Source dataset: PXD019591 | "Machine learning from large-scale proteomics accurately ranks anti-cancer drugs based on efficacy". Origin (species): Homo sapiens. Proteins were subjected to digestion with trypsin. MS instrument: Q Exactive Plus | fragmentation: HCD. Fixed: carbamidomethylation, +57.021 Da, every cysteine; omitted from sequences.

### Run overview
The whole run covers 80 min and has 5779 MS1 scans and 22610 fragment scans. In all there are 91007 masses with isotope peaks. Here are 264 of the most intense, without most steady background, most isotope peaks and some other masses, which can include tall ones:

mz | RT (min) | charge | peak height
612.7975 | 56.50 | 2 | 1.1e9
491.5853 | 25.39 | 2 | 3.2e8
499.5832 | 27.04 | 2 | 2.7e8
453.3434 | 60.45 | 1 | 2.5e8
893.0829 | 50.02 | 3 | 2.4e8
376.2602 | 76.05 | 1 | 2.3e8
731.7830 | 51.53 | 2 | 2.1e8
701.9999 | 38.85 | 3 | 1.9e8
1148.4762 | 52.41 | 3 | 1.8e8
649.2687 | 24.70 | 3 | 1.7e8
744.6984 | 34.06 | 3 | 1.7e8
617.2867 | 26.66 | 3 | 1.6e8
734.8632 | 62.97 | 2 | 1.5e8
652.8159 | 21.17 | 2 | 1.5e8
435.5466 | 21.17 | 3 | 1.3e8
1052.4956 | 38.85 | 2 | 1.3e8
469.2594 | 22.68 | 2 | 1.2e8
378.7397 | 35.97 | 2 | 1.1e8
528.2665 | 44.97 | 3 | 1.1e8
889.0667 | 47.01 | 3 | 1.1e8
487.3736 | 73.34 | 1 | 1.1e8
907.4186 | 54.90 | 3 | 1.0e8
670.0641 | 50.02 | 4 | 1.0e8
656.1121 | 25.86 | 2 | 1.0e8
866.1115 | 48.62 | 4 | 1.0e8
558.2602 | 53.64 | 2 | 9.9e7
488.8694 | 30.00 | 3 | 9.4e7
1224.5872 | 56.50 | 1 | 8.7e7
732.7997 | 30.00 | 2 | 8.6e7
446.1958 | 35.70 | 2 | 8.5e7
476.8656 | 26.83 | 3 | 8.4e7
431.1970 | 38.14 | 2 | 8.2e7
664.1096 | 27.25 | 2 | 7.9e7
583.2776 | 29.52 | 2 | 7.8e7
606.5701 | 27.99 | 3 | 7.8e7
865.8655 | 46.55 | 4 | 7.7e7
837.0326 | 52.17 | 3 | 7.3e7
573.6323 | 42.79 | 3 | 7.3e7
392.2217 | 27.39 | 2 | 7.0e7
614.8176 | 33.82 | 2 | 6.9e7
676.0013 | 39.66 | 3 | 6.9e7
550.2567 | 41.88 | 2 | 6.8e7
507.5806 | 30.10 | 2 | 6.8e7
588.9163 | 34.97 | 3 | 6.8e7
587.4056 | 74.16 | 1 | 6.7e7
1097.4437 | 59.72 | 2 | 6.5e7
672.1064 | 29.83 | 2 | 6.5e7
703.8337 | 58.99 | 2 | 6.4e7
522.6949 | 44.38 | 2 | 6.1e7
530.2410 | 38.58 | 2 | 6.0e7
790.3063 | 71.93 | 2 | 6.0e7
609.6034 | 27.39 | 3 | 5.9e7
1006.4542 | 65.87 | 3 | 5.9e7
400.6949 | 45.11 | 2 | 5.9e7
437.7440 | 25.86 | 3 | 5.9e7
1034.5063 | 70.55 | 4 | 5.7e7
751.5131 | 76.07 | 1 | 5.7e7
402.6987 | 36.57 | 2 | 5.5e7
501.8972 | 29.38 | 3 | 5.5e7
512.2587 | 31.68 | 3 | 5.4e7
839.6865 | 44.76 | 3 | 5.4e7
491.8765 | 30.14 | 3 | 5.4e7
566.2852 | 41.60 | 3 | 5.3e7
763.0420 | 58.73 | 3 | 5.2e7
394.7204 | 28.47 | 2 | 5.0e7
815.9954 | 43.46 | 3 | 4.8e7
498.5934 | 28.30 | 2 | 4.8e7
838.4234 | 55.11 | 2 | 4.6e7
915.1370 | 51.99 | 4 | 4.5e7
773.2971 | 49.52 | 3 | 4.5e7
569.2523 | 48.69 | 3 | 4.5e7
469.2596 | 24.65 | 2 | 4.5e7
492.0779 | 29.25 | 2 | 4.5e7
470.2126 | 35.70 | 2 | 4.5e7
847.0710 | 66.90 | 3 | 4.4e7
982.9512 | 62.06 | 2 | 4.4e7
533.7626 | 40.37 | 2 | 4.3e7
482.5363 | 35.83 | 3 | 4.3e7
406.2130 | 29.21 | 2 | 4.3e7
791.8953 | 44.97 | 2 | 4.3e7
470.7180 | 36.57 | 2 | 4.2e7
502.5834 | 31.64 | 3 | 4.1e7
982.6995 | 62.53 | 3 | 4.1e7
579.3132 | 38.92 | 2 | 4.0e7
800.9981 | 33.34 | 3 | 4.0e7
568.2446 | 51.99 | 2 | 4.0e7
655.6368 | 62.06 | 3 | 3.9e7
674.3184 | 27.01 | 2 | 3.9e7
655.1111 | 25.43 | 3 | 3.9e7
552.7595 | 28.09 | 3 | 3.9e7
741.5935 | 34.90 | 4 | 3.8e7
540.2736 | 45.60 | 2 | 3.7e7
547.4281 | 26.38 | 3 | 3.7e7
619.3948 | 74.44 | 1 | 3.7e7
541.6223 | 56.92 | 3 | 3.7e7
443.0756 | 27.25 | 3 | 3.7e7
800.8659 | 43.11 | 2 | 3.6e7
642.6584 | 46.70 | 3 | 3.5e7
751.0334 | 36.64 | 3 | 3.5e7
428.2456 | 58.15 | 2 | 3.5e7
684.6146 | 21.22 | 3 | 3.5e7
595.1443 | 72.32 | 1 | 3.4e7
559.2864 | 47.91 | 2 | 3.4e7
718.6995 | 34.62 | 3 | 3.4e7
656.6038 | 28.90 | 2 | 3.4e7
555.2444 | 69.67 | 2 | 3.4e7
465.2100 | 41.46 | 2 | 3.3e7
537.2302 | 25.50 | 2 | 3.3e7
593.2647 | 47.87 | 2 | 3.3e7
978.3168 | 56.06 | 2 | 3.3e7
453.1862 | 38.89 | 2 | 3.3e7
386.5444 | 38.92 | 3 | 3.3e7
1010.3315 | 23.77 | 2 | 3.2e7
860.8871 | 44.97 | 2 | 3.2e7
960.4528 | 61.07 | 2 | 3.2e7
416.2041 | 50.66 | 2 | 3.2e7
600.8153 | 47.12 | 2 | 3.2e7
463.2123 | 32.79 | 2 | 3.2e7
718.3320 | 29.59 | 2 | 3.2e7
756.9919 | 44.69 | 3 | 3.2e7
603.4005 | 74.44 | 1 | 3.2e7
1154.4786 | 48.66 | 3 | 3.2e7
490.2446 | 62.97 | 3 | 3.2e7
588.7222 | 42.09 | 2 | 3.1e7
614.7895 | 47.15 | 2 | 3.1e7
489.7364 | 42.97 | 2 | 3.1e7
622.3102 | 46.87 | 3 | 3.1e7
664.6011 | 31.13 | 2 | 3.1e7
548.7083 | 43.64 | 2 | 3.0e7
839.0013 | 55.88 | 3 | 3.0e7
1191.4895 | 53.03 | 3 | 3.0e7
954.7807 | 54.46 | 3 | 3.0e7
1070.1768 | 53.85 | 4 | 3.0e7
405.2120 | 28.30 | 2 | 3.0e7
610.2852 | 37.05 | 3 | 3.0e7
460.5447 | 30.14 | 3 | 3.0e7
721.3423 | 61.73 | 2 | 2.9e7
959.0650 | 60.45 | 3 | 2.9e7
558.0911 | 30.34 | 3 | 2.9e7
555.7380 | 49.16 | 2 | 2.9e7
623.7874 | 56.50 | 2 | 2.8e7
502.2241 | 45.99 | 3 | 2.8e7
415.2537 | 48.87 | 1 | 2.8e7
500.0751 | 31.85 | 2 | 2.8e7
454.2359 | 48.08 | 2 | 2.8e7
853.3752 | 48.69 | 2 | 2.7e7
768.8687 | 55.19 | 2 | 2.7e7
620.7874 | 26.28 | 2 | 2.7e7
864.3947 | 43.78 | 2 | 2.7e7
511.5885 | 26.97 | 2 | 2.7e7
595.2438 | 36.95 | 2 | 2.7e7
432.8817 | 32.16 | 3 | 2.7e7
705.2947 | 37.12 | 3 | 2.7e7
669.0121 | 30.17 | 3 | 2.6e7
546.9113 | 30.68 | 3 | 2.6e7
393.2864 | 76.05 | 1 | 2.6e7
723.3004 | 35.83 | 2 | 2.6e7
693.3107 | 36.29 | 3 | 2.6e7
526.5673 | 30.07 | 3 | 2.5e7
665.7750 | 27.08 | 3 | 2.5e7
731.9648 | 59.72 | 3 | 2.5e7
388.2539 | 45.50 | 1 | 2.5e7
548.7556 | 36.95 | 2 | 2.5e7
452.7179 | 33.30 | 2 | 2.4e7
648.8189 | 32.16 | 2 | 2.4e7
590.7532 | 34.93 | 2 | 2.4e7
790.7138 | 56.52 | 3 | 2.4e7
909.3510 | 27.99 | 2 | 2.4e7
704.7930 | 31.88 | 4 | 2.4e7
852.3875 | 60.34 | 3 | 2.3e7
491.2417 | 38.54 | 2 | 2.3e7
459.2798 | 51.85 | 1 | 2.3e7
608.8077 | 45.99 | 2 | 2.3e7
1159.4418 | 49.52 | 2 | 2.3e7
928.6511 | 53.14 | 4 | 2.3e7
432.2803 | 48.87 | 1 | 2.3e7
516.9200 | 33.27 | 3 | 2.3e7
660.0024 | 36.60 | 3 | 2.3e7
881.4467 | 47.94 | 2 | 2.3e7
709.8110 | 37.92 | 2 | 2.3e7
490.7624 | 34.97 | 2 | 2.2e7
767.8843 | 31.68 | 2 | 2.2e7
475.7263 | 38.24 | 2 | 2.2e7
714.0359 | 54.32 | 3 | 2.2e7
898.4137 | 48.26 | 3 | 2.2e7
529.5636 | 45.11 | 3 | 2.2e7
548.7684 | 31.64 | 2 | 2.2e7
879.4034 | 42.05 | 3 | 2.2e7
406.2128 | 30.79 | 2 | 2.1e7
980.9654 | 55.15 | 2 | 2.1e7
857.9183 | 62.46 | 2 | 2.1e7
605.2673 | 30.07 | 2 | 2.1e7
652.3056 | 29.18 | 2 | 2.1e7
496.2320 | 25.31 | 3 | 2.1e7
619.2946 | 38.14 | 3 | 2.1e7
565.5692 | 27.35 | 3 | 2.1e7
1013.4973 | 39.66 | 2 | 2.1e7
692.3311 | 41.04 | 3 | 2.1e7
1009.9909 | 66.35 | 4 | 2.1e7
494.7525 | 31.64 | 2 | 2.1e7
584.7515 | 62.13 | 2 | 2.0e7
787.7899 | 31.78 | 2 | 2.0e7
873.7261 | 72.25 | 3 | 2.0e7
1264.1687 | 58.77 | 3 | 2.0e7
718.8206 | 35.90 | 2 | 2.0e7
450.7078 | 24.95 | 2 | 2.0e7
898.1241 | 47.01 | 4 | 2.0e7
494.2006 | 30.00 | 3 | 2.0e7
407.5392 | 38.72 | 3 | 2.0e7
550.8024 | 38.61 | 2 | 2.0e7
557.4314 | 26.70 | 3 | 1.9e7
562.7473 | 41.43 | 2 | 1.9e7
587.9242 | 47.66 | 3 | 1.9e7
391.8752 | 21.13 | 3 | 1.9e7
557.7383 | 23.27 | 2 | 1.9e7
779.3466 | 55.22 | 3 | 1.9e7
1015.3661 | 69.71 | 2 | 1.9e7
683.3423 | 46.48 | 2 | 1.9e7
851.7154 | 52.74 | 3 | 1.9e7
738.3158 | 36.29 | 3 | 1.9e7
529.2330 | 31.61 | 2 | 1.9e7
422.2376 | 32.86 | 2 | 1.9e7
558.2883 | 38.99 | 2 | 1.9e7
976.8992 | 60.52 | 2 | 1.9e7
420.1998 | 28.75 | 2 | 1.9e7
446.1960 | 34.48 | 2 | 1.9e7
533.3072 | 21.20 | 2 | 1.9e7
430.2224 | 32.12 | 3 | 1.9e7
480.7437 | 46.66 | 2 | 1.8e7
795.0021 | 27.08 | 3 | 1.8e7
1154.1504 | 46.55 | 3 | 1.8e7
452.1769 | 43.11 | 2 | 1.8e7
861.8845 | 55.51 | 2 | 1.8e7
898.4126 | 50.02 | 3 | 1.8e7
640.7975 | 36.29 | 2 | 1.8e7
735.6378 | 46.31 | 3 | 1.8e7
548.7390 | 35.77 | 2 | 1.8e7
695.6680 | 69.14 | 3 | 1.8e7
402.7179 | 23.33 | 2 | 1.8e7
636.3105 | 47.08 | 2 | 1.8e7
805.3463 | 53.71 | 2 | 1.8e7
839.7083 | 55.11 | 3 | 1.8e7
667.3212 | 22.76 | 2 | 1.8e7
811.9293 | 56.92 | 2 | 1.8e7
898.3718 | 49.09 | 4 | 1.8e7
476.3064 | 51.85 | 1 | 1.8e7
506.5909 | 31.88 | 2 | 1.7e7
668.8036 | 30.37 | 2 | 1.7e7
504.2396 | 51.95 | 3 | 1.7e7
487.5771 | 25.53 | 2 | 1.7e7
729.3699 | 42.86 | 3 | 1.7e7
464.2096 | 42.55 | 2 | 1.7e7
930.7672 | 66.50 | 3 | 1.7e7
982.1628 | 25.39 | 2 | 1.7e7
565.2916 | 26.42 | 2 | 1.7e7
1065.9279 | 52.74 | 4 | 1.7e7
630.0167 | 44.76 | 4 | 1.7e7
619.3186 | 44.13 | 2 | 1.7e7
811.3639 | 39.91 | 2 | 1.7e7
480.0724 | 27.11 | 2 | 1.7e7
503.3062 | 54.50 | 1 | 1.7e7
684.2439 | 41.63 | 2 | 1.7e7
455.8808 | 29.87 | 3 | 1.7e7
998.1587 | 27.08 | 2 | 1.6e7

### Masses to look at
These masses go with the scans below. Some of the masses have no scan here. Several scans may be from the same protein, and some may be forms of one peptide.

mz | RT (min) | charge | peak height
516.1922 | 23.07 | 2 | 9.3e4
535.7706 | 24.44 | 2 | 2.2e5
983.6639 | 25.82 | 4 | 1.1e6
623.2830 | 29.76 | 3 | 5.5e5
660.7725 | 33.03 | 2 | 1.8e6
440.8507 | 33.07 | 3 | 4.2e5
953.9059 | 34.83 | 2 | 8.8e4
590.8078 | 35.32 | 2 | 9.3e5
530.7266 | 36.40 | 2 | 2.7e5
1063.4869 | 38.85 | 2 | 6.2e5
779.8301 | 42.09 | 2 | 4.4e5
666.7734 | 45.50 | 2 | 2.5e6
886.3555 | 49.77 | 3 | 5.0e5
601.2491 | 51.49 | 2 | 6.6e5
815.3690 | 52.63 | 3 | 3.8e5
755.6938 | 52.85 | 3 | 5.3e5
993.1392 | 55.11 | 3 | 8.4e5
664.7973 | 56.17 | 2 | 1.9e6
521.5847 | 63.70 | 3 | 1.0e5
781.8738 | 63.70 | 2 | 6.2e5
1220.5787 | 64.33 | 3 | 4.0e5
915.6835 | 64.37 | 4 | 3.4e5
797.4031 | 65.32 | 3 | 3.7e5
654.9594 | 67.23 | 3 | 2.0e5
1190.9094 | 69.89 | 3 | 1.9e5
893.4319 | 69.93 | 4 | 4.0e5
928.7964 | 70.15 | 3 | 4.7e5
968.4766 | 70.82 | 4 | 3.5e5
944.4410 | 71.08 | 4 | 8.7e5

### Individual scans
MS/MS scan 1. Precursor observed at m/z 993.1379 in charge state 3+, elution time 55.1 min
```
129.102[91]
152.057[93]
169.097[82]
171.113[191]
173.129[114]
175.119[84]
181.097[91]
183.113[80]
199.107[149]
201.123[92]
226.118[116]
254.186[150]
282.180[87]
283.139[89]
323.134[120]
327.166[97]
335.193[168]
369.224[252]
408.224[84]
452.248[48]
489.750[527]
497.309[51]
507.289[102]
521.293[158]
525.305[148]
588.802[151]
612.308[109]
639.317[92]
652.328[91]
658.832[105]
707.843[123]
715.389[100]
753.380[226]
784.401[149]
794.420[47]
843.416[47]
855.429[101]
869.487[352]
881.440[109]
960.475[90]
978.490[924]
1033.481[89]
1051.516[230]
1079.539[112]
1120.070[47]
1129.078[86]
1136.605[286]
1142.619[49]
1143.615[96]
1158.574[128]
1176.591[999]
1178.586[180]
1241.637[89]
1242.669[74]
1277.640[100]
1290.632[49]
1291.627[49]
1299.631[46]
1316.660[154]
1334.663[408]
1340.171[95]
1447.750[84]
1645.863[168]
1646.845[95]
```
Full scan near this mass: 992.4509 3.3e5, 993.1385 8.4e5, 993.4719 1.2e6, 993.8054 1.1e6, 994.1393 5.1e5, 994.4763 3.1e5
Sequences that fit:
* LSVGS(+79.97)VTSRPST(+79.97)PTLGTPTPQTMSVSTK 55%
* LSVGS(+79.97)VTSRPS(+79.97)TPTLGTPTPQTMSVSTK 20%
* LS(+79.97)VGSVTSRPST(+79.97)PTLGTPTPQTMSVSTK 5%
* something else 20%
Localization is not certain.
From: Transcription initiation factor TFIID subunit 9 (TAF9, Q16594)
Labelled peaks (top candidate):
1176.591	y11
978.490	y9
489.750	y9^2
1334.663	y13
869.487	b9-98
753.380	y7
171.113	internal LG
335.193	y3
521.293	y5
1316.660	y13-18
588.802	y11^2
199.107	internal PT
525.305	b6-98
1158.574	y11-18
226.118	internal PQ
173.129	a2
1079.539	y10
881.440	y8
658.832	y13-18^2
1277.640	y12
327.166	internal TPQ
201.123	b2
639.317	y12^2
181.097	internal PT-18
129.102	y1-18
652.328	y6
960.475	parent-98^3
282.180	b3-18
1129.078	y22-98^2
1447.750	y14
183.113	b2-18
1290.632	y25-98^2

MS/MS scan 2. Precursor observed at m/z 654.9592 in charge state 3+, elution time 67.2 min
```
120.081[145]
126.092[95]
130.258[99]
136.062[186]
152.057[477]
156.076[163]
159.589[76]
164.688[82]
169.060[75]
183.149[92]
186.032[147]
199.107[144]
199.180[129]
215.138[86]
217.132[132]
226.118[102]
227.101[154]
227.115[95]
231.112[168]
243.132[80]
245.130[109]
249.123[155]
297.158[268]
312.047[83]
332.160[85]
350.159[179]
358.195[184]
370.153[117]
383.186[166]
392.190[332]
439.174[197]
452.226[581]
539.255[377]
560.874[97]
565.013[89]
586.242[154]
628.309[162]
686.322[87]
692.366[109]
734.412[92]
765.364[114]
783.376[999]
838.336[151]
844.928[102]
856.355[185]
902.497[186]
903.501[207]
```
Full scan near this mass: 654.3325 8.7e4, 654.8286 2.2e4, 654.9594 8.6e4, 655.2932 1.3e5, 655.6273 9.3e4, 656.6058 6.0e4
Sequences that fit:
* MQDSS(+79.97)PVELLPFSPQAH 70%
* MQDS(+79.97)SPVELLPFSPQAH 20%
Localization is not certain.
From: Uncharacterized protein C15orf39 (C15orf39, Q6ZRI6)
Labelled peaks (top candidate):
783.376	y7
452.226	y4
539.255	y5
392.190	y7^2
856.355	b8-98
383.186	y7-18^2
156.076	y1
628.309	internal PFSPQA
120.081	immonium F
765.364	y7-18
227.115	y2
686.322	y6
332.160	internal PFS

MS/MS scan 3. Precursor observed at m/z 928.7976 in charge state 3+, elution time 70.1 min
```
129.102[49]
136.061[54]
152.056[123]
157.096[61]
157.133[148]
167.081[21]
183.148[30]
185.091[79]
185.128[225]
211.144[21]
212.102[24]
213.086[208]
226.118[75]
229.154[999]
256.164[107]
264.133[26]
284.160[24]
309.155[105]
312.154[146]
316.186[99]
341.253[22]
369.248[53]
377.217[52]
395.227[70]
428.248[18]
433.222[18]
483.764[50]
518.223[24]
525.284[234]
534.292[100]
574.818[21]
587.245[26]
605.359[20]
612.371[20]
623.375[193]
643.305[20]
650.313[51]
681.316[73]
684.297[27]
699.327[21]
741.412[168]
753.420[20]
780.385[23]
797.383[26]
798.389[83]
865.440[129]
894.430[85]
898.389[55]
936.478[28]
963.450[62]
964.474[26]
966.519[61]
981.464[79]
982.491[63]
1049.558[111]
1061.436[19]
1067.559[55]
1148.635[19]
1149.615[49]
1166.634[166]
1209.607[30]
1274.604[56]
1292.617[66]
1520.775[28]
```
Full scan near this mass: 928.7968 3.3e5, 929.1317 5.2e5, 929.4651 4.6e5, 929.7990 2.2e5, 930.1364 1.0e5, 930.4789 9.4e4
Sequences that fit:
* LAALKDEPQTVPDVPSFGES(+79.97)PPLSPI 75%
* LAALKDEPQTVPDVPS(+79.97)FGESPPLSPI 10%
Localization is not certain.
From: Transcription factor JunD (JUND, P17535)
Labelled peaks (top candidate):
229.154	y2
525.284	b10-18^2
185.128	b2
213.086	internal PD
623.375	y6
741.412	b7
1166.634	b11
157.133	a2
312.154	internal VPD
1049.558	b10-18
256.164	b3
534.292	b10^2
316.186	y3
185.091	internal PS
226.118	internal PQ
395.227	internal PPLS
157.096	internal PS-28
966.519	b9
1067.559	b10
369.248	b4
483.764	b9^2
1149.615	b11-17
1209.607	y12-98
1520.775	y15-98
518.223	internal PSFGE
284.160	internal VPS
341.253	a4
167.081	internal PS-18
211.144	y2-18
574.818	b11-18^2
612.371	b6
605.359	y6-18
643.305	internal PDVPSF
1148.635	b11-18
428.248	internal ALKD

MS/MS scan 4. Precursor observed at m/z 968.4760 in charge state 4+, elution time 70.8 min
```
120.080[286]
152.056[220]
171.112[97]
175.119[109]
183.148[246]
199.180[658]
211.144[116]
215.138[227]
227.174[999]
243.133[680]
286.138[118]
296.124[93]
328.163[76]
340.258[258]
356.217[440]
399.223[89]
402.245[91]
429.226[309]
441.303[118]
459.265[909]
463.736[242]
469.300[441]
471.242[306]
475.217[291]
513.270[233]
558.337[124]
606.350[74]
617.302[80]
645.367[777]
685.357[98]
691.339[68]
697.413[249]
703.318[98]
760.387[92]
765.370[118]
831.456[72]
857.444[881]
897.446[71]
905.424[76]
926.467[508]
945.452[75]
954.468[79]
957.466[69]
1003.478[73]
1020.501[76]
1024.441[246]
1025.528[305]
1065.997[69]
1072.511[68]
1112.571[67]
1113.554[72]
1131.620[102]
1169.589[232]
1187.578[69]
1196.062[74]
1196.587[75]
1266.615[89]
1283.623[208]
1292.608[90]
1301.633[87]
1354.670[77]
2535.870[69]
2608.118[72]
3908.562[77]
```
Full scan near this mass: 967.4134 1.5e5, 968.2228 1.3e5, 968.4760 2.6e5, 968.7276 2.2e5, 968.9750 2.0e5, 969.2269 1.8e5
Sequences that fit:
* LILELDPTFEPIPTHMNALGSQANGSVS(+79.97)PDSVGGGLR at M+1 99%
From: Tensin-3 (TNS3, Q68CZ2)
Labelled peaks:
227.174	b2
459.265	y5
857.444	y9
645.367	y7
243.133	internal LE
199.180	a2
926.467	y10-98
469.300	b4
356.217	internal ILE
429.226	y9^2
471.242	internal LELD
1025.528	y11-98
475.217	internal PTFE
120.080	immonium F
340.258	b3
697.413	b6
1024.441	y10
183.148	internal PI-28
463.736	y10-98^2
513.270	y11-98^2
1169.589	y13-98
215.138	internal LE-28
1283.623	y14-98
558.337	y6
441.303	a4
211.144	internal PI
175.119	y1
685.357	internal PTFEPI
171.112	internal LG
760.387	y8
402.245	y4
1292.608	y26-18^2
1354.670	y15-98
1196.062	y25-98^2
1112.571	y12-98

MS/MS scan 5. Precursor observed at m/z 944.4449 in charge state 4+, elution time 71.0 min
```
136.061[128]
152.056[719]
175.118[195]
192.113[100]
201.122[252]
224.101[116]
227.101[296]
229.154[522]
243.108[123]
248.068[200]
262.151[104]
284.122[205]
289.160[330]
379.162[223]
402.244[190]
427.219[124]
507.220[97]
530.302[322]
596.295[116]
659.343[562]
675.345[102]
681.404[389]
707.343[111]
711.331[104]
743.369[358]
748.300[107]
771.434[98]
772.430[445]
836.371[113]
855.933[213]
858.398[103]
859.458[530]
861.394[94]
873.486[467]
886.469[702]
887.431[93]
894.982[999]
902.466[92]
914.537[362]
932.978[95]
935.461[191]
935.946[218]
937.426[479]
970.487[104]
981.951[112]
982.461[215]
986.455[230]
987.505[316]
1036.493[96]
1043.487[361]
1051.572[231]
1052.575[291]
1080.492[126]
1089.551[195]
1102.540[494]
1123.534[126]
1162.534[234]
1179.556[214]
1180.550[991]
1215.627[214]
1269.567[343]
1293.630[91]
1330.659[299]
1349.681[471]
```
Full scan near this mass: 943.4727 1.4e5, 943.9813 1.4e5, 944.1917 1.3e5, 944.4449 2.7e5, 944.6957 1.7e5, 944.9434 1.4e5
Sequences that fit:
* FPGDQVVN(+0.98)GAGPELSTGPSPGSPT(+79.97)LDIDQSIEQLNR at M+1 90%
From: Tensin-3 (TNS3, Q68CZ2)
Labelled peaks:
659.343	y5
859.458	y7
1102.540	y9
772.430	y6
1043.487	b11
743.369	b7
1269.567	b13
289.160	y2
530.302	y4
987.505	y8
1330.659	y11
986.455	b10
982.461	y17^2 isotope
1215.627	y10
855.933	y15-98^2
284.122	internal GPE
175.118	y1
402.244	y3
427.219	internal PELS
981.951	y17^2
970.487	y8-17
858.398	b8
932.978	y17-98^2
861.394	y14^2

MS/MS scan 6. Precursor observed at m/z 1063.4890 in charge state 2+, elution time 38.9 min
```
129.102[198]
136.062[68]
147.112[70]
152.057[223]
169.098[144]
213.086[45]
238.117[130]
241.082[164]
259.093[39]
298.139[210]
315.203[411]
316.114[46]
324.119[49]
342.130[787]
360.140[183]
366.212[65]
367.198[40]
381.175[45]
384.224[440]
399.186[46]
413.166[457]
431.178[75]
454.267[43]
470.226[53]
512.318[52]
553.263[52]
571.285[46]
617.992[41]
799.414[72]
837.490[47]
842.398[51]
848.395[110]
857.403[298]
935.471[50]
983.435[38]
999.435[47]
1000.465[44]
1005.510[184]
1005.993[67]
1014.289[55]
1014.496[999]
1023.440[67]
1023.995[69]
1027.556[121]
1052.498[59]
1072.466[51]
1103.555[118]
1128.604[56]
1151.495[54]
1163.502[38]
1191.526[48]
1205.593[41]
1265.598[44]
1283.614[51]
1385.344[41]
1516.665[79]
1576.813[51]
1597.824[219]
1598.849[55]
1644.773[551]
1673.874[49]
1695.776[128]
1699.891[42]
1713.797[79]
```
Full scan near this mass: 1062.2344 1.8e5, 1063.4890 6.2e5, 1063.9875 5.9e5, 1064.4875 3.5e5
Sequences that fit: unassigned

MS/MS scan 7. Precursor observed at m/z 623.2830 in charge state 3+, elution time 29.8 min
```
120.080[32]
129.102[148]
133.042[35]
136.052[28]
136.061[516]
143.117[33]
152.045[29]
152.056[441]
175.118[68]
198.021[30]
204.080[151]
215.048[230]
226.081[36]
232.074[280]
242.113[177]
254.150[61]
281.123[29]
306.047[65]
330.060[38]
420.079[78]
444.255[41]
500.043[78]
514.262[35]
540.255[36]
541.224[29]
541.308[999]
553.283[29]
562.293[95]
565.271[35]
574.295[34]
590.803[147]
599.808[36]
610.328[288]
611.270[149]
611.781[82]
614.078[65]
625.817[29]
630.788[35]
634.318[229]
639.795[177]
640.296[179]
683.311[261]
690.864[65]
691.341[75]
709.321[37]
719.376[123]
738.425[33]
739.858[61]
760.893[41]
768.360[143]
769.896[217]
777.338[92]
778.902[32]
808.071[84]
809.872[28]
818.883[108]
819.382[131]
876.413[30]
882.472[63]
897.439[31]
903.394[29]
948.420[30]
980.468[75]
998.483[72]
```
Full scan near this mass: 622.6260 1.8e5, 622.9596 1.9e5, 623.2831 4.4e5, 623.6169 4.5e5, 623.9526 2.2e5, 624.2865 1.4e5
Sequences that fit:
* ACTGLSGPGSGSKS(+79.97)PPATR 98%
From: Protein capicua homolog (CIC, Q96RK0)
Labelled peaks:
541.308	y5
610.328	y6-98
232.074	b2
683.311	y14^2
634.318	y14-98^2
769.896	y17-98^2
640.296	y13^2 isotope
242.113	internal SGP
639.795	y13^2
204.080	a2
590.803	y13-98^2
768.360	y16^2
819.382	y7-17
719.376	y16-98^2
818.883	y17^2
562.293	y12-98^2
175.118	y1
690.864	y15-98^2
882.472	y9-98
739.858	y15^2
444.255	y4
630.788	y13-18^2
133.042	immonium C(cam)
514.262	internal PGSGSK
738.425	y7-98
809.872	y17-18^2

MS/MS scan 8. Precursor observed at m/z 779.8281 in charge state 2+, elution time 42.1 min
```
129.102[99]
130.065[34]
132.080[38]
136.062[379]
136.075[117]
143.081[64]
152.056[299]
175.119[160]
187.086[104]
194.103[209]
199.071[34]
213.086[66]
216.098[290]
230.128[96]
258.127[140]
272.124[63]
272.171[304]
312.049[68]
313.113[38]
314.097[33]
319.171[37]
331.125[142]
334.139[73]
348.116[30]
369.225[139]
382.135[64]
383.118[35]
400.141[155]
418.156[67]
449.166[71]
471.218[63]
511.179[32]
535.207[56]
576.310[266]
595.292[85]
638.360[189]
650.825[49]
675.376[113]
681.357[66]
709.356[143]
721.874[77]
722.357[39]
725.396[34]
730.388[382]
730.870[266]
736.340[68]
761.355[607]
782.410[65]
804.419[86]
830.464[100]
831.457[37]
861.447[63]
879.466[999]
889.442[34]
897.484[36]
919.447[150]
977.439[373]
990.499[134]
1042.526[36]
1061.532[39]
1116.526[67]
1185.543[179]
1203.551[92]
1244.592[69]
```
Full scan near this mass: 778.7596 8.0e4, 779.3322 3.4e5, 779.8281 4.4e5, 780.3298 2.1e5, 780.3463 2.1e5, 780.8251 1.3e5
Sequences that fit:
* AWSS(+79.97)QDEVSTNVR 60%
* AWS(+79.97)SQDEVSTNVR 30%
Localization is not certain.
From: Pleckstrin homology domain-containing family G member 3 (PLEKHG3, A1L390)
Labelled peaks (top candidate):
576.310	y5
175.119	y1
919.447	y8
258.127	b2
675.376	y6
230.128	a2
1203.551	y11-98
804.419	y7
1116.526	y10-98
Likely co-fragmented peptide: SQDSYPGSPS(+79.97)LSPR [z=2] - b2 216.098, y2 272.171, b3 331.125, b4 418.156, y6 736.340, y9 977.439

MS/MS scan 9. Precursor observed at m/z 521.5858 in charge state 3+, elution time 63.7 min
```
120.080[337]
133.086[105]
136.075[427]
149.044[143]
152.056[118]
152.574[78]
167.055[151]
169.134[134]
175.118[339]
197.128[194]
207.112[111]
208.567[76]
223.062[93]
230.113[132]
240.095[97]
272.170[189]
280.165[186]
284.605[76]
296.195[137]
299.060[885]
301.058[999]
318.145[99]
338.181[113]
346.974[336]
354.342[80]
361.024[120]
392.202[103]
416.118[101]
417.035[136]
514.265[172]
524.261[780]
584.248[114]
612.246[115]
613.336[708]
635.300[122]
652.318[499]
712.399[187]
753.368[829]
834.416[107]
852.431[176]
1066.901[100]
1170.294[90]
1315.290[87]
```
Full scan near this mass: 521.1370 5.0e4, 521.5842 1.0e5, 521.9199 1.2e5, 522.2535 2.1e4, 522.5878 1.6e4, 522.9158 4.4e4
Sequences that fit:
* AYT(+79.97)PVVVTQWYR 99%
From: Cyclin-dependent kinase 11A (CDK11A, Q9UQ88)
Labelled peaks:
753.368	y5
524.261	y3
613.336	b6-98
652.318	y4
136.075	immonium Y
175.118	y1
197.128	internal PV
712.399	b7-98
852.431	y6
514.265	b5-98
296.195	internal PVV
169.134	internal PV-28
230.113	internal TQ
635.300	y4-17
612.246	b5
584.248	a5
338.181	y2
207.112	a2
834.416	y6-18
416.118	b3
318.145	b3-98

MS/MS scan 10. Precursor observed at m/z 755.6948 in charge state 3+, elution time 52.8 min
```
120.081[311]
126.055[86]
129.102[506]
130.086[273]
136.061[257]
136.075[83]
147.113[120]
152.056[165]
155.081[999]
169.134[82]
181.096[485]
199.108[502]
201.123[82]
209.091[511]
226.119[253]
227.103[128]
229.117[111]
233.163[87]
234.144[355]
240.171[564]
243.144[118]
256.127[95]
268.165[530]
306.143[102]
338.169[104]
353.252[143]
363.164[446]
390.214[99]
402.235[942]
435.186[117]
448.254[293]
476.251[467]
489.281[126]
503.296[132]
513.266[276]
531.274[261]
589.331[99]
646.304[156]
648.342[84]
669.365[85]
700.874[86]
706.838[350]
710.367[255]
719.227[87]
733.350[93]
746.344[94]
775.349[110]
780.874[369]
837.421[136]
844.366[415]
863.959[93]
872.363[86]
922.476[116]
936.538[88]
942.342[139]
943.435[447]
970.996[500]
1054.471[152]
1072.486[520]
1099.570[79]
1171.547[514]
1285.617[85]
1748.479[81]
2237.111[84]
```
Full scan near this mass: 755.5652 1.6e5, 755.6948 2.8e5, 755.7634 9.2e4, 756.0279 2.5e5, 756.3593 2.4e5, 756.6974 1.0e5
Sequences that fit:
* EPPGLIFNKVEVS(+79.97)EDEPASK 99%
From: Surfeit locus protein 6 (SURF6, O75683)
Labelled peaks:
155.081	internal PG
402.235	y4
268.165	internal PGL
1072.486	y10-98
1171.547	y11-98
209.091	b2-18
129.102	y1-18
199.108	a2
970.996	y18-98^2
476.251	b5-18
943.435	y9-98
363.164	b4-18
844.366	y8-98
780.874	y14-98^2
234.144	y2
120.081	immonium F
513.266	y5-18
130.086	y1-17
531.274	y5
646.304	y6
942.342	y8
837.421	y15-98^2
503.296	internal IFNK
227.103	b2
489.281	internal FNKV
147.113	y1
243.144	internal NK
922.476	y17-98^2
229.117	internal VE
775.349	y7
306.143	b3-18
589.331	b6-18
390.214	internal FNK
256.127	internal PAS
201.123	internal VE-28

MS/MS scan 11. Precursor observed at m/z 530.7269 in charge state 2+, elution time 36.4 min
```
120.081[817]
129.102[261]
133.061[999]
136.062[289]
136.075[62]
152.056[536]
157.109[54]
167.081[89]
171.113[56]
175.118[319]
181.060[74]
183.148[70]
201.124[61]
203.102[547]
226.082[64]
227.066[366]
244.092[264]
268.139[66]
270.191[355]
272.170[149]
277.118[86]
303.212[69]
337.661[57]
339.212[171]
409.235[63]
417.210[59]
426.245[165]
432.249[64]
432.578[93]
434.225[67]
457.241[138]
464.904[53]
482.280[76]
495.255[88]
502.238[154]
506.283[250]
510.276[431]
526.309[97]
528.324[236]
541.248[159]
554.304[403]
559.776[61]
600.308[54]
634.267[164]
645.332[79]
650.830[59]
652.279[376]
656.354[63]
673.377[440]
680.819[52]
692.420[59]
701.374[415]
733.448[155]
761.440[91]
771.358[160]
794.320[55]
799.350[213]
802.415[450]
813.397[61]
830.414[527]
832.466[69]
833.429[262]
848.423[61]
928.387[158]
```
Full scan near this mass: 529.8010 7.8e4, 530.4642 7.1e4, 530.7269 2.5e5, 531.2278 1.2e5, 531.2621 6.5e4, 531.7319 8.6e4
Sequences that fit:
* RLS(+79.97)SQFEN 90%
* RLSS(+79.97)QFEN 10%
Localization is not certain.
From: MORC family CW-type zinc finger protein 3 (MORC3, Q14149)
Labelled peaks (top candidate):
133.061	y1
120.081	immonium F
830.414	b7-98
701.374	b6-98
554.304	b5-98
652.279	b5
270.191	b2
244.092	y2-18
799.350	b6
339.212	b3-98
426.245	b4-98
634.267	b5-18
928.387	b7
277.118	internal FE

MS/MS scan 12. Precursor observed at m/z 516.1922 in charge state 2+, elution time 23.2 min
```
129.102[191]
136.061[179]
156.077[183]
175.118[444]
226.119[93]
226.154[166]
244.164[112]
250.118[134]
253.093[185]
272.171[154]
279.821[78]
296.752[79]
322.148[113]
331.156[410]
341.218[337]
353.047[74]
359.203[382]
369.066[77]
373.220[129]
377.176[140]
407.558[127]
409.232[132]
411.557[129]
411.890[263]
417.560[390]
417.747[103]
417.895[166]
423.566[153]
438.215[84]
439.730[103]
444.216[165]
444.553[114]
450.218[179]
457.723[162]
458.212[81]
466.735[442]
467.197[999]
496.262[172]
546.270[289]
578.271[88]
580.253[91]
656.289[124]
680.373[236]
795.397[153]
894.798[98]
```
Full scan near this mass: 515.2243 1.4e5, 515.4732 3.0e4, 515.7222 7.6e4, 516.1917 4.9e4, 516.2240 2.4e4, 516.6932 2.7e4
Sequences that fit:
* (-17.03)-QS(+79.97)PCHSPR 99%
From: Nuclear factor of activated T-cells, cytoplasmic 3 (NFATC3, Q12968)
Labelled peaks:
467.197	parent-98^2
175.118	y1
359.203	y3
496.262	y4
272.171	y2
377.176	y6^2
656.289	y5
322.148	internal HSP

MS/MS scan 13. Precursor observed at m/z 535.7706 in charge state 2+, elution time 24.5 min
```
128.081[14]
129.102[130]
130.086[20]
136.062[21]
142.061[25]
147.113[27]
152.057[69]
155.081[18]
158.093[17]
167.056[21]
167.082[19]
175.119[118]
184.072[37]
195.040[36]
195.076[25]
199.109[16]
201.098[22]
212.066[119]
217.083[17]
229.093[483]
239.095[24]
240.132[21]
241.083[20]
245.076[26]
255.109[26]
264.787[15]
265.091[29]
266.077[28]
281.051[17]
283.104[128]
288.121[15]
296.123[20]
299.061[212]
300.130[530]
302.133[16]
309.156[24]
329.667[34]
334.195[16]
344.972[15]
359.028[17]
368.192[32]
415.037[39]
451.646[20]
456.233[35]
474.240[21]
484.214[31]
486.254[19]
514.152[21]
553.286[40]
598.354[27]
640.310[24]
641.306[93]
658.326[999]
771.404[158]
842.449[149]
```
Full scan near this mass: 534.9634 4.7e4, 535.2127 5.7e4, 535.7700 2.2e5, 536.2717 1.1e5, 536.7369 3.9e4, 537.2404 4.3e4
Sequences that fit:
* NNALPSNNAR 99%
From: NEDD4-binding protein 2-like 1 (N4BP2L1, Q5TBK1)
Labelled peaks:
658.326	y6
300.130	b3
229.093	b2
771.404	y7
842.449	y8
283.104	b3-17
212.066	b2-17
175.119	y1
456.233	y4-18
329.667	y6^2
484.214	internal PSNNA
640.310	y6-18
201.098	a2
474.240	y4
158.093	y1-17

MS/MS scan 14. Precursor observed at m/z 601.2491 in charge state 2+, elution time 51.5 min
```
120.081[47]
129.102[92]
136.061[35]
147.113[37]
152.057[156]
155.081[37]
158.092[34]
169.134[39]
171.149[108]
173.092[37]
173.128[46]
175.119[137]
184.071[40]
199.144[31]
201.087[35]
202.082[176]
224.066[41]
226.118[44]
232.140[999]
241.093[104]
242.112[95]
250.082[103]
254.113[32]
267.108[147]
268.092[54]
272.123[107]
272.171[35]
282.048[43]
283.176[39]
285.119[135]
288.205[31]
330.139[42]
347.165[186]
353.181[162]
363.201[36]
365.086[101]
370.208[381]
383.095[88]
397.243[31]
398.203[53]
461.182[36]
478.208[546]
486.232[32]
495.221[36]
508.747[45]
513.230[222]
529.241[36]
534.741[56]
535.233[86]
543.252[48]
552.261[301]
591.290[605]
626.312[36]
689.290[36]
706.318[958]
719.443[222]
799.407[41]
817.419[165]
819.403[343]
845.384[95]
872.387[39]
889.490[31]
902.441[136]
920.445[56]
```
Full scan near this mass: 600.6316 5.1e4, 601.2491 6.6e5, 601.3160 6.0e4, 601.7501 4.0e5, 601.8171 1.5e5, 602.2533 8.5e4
Sequences that fit:
* SNT(+79.97)LDIMDGR 50%
* S(+79.97)NTLDIMDGR 50%
Localization is not certain.
From: Protein furry homolog-like (FRYL, O94915)
Labelled peaks (top candidate):
232.140	y2
706.318	y6
591.290	y5
478.208	y4
819.403	y7
552.261	parent-98^2
513.230	b5-98
347.165	y3
202.082	b2
175.119	y1
902.441	y8-98
285.119	b3-98
365.086	b3-18
383.095	b3
398.203	b4-98
508.747	y9-98^2
330.139	y3-17
184.071	b2-18
872.387	b8-98
461.182	y4-17
689.290	y6-17
626.312	b6-98
158.092	y1-17

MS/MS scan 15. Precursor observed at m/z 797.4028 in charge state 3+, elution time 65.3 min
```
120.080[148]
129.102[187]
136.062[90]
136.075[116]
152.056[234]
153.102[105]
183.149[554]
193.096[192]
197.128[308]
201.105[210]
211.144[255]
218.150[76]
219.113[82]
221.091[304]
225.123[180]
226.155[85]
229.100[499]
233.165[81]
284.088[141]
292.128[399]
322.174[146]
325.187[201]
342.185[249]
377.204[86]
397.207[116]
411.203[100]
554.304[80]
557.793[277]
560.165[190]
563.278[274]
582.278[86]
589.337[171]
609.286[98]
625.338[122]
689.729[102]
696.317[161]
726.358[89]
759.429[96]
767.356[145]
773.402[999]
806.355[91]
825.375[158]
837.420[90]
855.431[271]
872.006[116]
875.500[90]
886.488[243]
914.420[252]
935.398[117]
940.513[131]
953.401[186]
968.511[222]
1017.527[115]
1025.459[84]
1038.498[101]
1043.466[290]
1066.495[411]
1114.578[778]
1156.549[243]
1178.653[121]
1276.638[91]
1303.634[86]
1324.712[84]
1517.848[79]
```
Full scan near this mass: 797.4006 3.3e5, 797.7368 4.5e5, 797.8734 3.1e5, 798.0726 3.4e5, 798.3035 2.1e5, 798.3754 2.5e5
Sequences that fit:
* LSRQS(+79.97)ATEIPLPMLPLADTEK 55%
* LS(+79.97)RQSATEIPLPMLPLADTEK 45%
Localization is not certain.
From: Septin-1 (SEPTIN1, Q8WYJ6)
Labelled peaks (top candidate):
773.402	y7
1114.578	y10
1066.495	b9
557.793	y10^2
855.431	b8-98
342.185	internal LPM
886.488	y8
968.511	b9-98
129.102	y1-18
953.401	b8
625.338	b6-98
1178.653	b11-98
935.398	b8-18
397.207	internal PLAD
1017.527	y9
1038.498	a9
806.355	b7-18
1276.638	b11
582.278	b10^2
377.204	y3
1324.712	y12
554.304	b5-98
Likely co-fragmented peptide: GYAFIEFASFEDAK [z=2] - y2 218.150, b2 221.091, b3 292.128, y5 609.286, y6 696.317, y7 767.356, y8 914.420, y9 1043.466, y10 1156.549

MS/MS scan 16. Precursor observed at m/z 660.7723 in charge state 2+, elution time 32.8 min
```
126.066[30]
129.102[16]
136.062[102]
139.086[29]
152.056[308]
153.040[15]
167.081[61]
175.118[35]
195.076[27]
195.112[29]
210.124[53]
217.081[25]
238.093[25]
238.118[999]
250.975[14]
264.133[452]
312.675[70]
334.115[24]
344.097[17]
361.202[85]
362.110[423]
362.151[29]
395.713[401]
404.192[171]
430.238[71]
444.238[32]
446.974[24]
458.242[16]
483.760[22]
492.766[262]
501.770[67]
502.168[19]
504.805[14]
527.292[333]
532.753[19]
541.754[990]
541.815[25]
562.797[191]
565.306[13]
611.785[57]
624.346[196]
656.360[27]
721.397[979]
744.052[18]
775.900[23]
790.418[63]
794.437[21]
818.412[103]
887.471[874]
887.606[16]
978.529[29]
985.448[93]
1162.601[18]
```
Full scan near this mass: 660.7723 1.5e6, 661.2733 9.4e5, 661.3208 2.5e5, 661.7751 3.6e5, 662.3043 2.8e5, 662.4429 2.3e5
Sequences that fit:
* S(+79.97)APPS(+79.97)PPPPGTR 99%
From: G-protein-signaling modulator 3 (GPSM3, Q9Y4H4)
Labelled peaks:
238.118	b3-98
541.754	y10^2
721.397	y7
887.471	y9-98
362.110	internal PPS(+79.97)
395.713	y8-98^2
527.292	y5
492.766	y10-98^2
624.346	y6
985.448	y9
361.202	y7^2
430.238	y4
312.675	y6^2
790.418	y8-98
611.785	parent-98^2
175.118	y1
444.238	y9-98^2
195.112	internal PP
502.168	b5-98
532.753	y10-18^2
344.097	internal PPS(+79.97)-18

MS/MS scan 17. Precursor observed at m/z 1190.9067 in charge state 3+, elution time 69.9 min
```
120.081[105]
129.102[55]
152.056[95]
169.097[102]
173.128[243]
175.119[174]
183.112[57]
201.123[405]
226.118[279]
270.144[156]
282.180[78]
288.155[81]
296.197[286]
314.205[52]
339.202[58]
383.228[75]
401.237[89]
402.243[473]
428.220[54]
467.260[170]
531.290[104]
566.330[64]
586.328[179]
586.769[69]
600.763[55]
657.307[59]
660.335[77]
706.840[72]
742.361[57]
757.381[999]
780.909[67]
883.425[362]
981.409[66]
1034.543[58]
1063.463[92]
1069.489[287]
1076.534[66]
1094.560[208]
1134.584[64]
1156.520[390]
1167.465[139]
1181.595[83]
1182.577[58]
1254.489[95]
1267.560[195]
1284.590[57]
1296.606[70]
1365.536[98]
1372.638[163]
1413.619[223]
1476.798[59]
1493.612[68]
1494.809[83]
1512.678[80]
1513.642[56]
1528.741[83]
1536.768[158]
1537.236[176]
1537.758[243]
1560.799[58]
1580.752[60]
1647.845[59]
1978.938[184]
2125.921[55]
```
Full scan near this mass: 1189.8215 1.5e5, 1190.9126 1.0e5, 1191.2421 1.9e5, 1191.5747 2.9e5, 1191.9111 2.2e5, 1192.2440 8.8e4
Sequences that fit:
* LSLSPALQDALHTFPQLQVEQSGEGS(+79.97)PEEGAVR 99%
From: Proline-rich protein 12 (PRR12, Q9ULL5)
Labelled peaks:
757.381	y7
402.243	y4
201.123	b2
1156.520	y12-98
883.425	y9-98
1069.489	y11-98
296.197	b3-18
226.118	internal PQ
173.128	a2
1413.619	y14-98
1978.938	y19-98
1537.236	y28^2
175.119	y1
467.260	internal PQLQ
1372.638	y25-17^2
1536.768	y29-98^2
270.144	internal SLS-18
1167.465	y11
120.081	immonium F
531.290	y5
169.097	internal PA
1365.536	y13-17
1254.489	y12
401.237	b4
1494.809	b14
288.155	internal SLS
1512.678	y15-98
282.180	internal PAL
660.335	y6
383.228	b4-18
1493.612	y14-18
981.409	y9
566.330	internal PQLQV
1476.798	b14-18
339.202	internal PQL
1182.577	y22-98^2
183.112	b2-18
1284.590	y13-98
314.205	b3

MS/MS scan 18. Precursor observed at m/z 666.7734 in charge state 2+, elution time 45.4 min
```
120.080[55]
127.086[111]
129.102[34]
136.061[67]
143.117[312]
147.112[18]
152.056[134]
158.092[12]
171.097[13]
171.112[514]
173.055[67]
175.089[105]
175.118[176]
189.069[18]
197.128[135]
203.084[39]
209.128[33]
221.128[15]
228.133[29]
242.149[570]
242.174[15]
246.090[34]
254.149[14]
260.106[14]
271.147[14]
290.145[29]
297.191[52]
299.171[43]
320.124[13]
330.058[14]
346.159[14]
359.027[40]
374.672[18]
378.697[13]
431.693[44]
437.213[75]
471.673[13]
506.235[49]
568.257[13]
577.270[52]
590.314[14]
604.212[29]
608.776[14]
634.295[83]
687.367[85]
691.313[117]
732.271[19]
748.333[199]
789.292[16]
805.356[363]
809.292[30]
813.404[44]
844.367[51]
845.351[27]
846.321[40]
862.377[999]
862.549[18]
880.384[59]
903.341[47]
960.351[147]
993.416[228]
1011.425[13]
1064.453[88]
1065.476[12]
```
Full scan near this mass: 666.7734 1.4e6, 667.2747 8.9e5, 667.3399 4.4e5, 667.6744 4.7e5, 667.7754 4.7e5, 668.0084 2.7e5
Sequences that fit:
* GLAMGGGGGAS(+79.97)FDR 99%
From: Heterogeneous nuclear ribonucleoprotein M (HNRNPM, P52272)
Labelled peaks:
862.377	y10-98
242.149	b3
171.112	b2
805.356	y9-98
143.117	a2
993.416	y11-98
748.333	y8-98
175.118	y1
960.351	y10
691.313	y7-98
175.089	internal AM-28
1064.453	y12-98
634.295	y6-98
437.213	y3
120.080	immonium F
577.270	y5-98
506.235	y4-98
903.341	y9
431.693	y10-98^2
846.321	y8
203.084	internal AM
246.090	internal MGG
604.212	y4
290.145	y2
732.271	y6
374.672	y8-98^2
189.069	internal MG
789.292	y7
260.106	internal AMG
346.159	y7-98^2
471.673	y10-18^2
158.092	y1-17

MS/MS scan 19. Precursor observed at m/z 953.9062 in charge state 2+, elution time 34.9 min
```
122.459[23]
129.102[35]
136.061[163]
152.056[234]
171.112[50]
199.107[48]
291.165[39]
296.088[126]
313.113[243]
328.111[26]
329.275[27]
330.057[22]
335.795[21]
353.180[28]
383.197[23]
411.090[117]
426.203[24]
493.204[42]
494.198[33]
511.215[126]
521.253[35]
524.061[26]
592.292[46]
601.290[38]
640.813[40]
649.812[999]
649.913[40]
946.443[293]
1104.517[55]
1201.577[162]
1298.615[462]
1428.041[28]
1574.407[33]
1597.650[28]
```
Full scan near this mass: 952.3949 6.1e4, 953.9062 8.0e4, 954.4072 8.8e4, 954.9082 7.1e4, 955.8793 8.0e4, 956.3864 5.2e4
Sequences that fit:
* S(+79.97)QDPTPPSAPQEATEGSK 90%
From: Serine/threonine-protein phosphatase 6 regulatory subunit 1 (PPP6R1, Q9UPN7)
Labelled peaks:
649.812	y13^2
1298.615	y13
946.443	y9
313.113	b3-98
511.215	b5-98
411.090	b3
1104.517	y11
171.112	internal PT-28
199.107	internal PT
592.292	y6
640.813	y13-18^2
291.165	y3
601.290	y12^2
521.253	y5
129.102	y1-18
353.180	internal PPSA

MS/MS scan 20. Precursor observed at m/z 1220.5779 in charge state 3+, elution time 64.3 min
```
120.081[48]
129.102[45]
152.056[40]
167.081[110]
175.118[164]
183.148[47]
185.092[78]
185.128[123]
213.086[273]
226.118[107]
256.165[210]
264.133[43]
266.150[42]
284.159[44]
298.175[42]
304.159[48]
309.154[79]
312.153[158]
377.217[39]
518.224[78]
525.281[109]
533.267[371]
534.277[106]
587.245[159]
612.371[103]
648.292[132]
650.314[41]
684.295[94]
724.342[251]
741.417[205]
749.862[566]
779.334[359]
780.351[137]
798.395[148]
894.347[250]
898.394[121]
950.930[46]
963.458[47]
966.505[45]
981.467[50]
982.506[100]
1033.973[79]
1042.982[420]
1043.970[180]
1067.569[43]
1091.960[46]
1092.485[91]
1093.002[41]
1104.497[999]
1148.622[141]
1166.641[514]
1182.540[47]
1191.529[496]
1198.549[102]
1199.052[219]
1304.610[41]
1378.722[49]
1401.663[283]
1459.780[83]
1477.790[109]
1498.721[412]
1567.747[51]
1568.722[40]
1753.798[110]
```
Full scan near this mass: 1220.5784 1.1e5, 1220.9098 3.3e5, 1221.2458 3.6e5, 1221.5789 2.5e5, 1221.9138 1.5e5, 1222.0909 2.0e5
Sequences that fit:
* LAALKDEPQTVPDVPSFGES(+79.97)PPLSPIDMDTQER 90%
* LAALKDEPQTVPDVPS(+79.97)FGESPPLSPIDMDTQER 5%
Localization is not certain.
From: Transcription factor JunD (JUND, P17535)
Labelled peaks (top candidate):
1104.497	y9
749.862	y13^2
1166.641	b11
1191.529	y10
1042.982	y19-98^2
1498.721	y13
533.267	y4
779.334	y6
1401.663	y12
213.086	internal PD
1199.052	y22-98^2 isotope
256.165	b3
741.417	b7
175.118	y1
312.153	internal VPD
1148.622	b11-18
648.292	y5
185.128	b2
1753.798	y16-98
167.081	internal PS-18
1477.790	b14
525.281	b10-18^2
226.118	internal PQ
612.371	b6
1198.549	y22-98^2
1459.780	b14-18
518.224	internal PSFGE
185.092	internal PS
1567.747	y14-98
1378.722	b13
120.081	immonium F
304.159	y2
1091.960	y19^2
950.930	y17-98^2
284.159	internal VPS
1067.569	b10
298.175	b6-17^2
266.150	internal VPS-18
1304.610	y11

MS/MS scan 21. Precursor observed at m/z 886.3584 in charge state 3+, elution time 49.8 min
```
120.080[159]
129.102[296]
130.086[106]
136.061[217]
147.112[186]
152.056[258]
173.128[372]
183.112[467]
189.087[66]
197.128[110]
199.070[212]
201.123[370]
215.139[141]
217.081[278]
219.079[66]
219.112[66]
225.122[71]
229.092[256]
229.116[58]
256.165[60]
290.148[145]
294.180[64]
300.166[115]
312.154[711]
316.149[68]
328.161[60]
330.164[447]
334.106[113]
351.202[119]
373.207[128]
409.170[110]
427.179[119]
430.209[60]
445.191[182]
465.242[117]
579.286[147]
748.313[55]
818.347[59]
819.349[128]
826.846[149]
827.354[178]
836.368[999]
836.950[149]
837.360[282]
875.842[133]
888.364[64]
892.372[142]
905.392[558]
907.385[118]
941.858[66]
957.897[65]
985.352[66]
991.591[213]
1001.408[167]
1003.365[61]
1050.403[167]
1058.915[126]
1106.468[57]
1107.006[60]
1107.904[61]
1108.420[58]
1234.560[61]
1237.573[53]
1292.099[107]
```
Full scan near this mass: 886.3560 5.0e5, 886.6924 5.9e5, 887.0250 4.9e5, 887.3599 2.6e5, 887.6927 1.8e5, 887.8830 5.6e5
Sequences that fit:
* ISELDSMMSESDNSKS(+79.97)PCNNGFK 99%
From: ORC ubiquitin ligase 1 (OBI1, Q5W0B1)
Labelled peaks:
836.368	y7
312.154	b3-18
905.392	y8-98
183.112	b2-18
330.164	b3
173.128	a2
201.123	b2
129.102	y1-18
217.081	internal SE
229.092	internal NN
199.070	internal SE-18
147.112	y1
445.191	internal SELD
827.354	y15-98^2 isotope
1001.408	y18-98^2
120.080	immonium F
826.846	y15-98^2
579.286	y5
290.148	y5^2
892.372	y16-98^2
875.842	y15^2
819.349	y7-17
1058.915	y19-98^2
351.202	y3
907.385	b8
465.242	y4
334.106	internal DSM
130.086	y1-17
316.149	internal LDS
189.087	internal SE-28
219.079	internal SM
985.352	y8-18
957.897	y17-98^2
294.180	y2
1107.904	y19^2
1234.560	y11-98
1003.365	y8
229.116	internal LD

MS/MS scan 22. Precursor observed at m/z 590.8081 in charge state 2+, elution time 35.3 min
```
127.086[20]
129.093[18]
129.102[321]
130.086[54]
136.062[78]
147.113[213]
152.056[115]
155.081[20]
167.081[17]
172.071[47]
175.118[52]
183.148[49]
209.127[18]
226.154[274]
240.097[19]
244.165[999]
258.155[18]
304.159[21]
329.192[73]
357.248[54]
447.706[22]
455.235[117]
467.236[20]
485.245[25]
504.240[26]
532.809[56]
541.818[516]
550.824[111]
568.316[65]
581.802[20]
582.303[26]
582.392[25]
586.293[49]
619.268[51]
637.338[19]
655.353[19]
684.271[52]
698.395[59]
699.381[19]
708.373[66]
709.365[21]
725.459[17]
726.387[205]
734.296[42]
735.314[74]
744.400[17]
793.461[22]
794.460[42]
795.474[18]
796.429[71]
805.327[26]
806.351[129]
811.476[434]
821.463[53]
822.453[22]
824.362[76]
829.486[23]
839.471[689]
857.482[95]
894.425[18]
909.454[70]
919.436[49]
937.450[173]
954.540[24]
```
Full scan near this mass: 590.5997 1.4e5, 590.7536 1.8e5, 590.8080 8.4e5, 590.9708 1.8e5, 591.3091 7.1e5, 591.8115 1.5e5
Sequences that fit:
* RTQS(+79.97)LSALPK 95%
From: Protein capicua homolog (CIC, Q96RK0)
Labelled peaks:
244.165	y2
839.471	b8-98
541.818	parent-98^2
129.102	y1-18
226.154	y2-18
147.113	y1
726.387	b7-98
937.450	b8
806.351	b7-18
455.235	b4-98
824.362	b7
735.314	b6-18
909.454	a8
568.316	b5-98
357.248	y3
130.086	y1-17
919.436	b8-18
582.303	parent-18^2 isotope
504.240	y9-17^2
581.802	parent-18^2
655.353	b6-98
258.155	b2

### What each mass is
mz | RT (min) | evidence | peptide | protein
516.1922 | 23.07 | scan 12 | (-17.03)-QS(+79.97)PCHSPR | NFATC3
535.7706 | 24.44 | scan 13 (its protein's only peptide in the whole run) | NNALPSNNAR | N4BP2L1 (rests on one peptide)
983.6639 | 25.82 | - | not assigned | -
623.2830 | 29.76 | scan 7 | ACTGLSGPGSGSKS(+79.97)PPATR | CIC
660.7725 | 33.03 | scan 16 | S(+79.97)APPS(+79.97)PPPPGTR | GPSM3
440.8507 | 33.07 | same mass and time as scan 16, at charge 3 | S(+79.97)APPS(+79.97)PPPPGTR | GPSM3
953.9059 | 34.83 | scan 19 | S(+79.97)QDPTPPSAPQEATEGSK | PPP6R1
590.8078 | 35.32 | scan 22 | RTQS(+79.97)LSALPK | CIC
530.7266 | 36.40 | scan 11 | RLS(+79.97)SQFEN (site uncertain) | MORC3
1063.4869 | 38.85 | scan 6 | not assigned | -
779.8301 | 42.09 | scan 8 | AWSS(+79.97)QDEVSTNVR (site uncertain) | PLEKHG3
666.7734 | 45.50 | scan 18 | GLAMGGGGGAS(+79.97)FDR | HNRNPM
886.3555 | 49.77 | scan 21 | ISELDSMMSESDNSKS(+79.97)PCNNGFK | OBI1
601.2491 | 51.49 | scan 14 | SNT(+79.97)LDIMDGR (site uncertain) | FRYL
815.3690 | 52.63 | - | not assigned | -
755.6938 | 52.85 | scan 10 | EPPGLIFNKVEVS(+79.97)EDEPASK | SURF6
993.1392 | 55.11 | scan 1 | LSVGS(+79.97)VTSRPST(+79.97)PTLGTPTPQTMSVSTK (site uncertain) | TAF9
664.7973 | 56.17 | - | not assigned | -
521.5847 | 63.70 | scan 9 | AYT(+79.97)PVVVTQWYR | CDK11A
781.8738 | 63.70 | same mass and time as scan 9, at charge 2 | AYT(+79.97)PVVVTQWYR | CDK11A
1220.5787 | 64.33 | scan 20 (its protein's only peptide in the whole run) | LAALKDEPQTVPDVPSFGES(+79.97)PPLSPIDMDTQER (site uncertain) | JUND (rests on one peptide)
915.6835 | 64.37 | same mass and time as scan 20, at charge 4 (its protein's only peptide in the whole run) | LAALKDEPQTVPDVPSFGES(+79.97)PPLSPIDMDTQER (site uncertain) | JUND (rests on one peptide)
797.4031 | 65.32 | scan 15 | LSRQS(+79.97)ATEIPLPMLPLADTEK (site uncertain) | SEPTIN1
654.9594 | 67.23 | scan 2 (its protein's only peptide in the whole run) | MQDSS(+79.97)PVELLPFSPQAH (site uncertain) | C15orf39 (rests on one peptide)
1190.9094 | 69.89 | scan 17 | LSLSPALQDALHTFPQLQVEQSGEGS(+79.97)PEEGAVR | PRR12
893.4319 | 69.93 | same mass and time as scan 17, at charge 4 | LSLSPALQDALHTFPQLQVEQSGEGS(+79.97)PEEGAVR | PRR12
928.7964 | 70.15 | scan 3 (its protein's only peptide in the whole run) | LAALKDEPQTVPDVPSFGES(+79.97)PPLSPI (site uncertain) | JUND (rests on one peptide)
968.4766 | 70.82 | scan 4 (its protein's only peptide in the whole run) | LILELDPTFEPIPTHMNALGSQANGSVS(+79.97)PDSVGGGLR at M+1 | TNS3 (rests on one peptide)
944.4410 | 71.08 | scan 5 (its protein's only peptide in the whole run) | FPGDQVVN(+0.98)GAGPELSTGPSPGSPT(+79.97)LDIDQSIEQLNR at M+1 | TNS3 (rests on one peptide)

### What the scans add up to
- Scans 3 and 20: 2 peptides of Transcription factor JunD (JUND, P17535). These scans cover residues 236-268 of its 347 residues.
- Scans 4 and 5: 2 peptides of Tensin-3 (TNS3, Q68CZ2). These scans cover residues 669-741 of its 1445 residues.
- Scans 7 and 22: 2 peptides of Protein capicua homolog (CIC, Q96RK0). These scans cover residues 7-25 and 1079-1088 of its 2517 residues.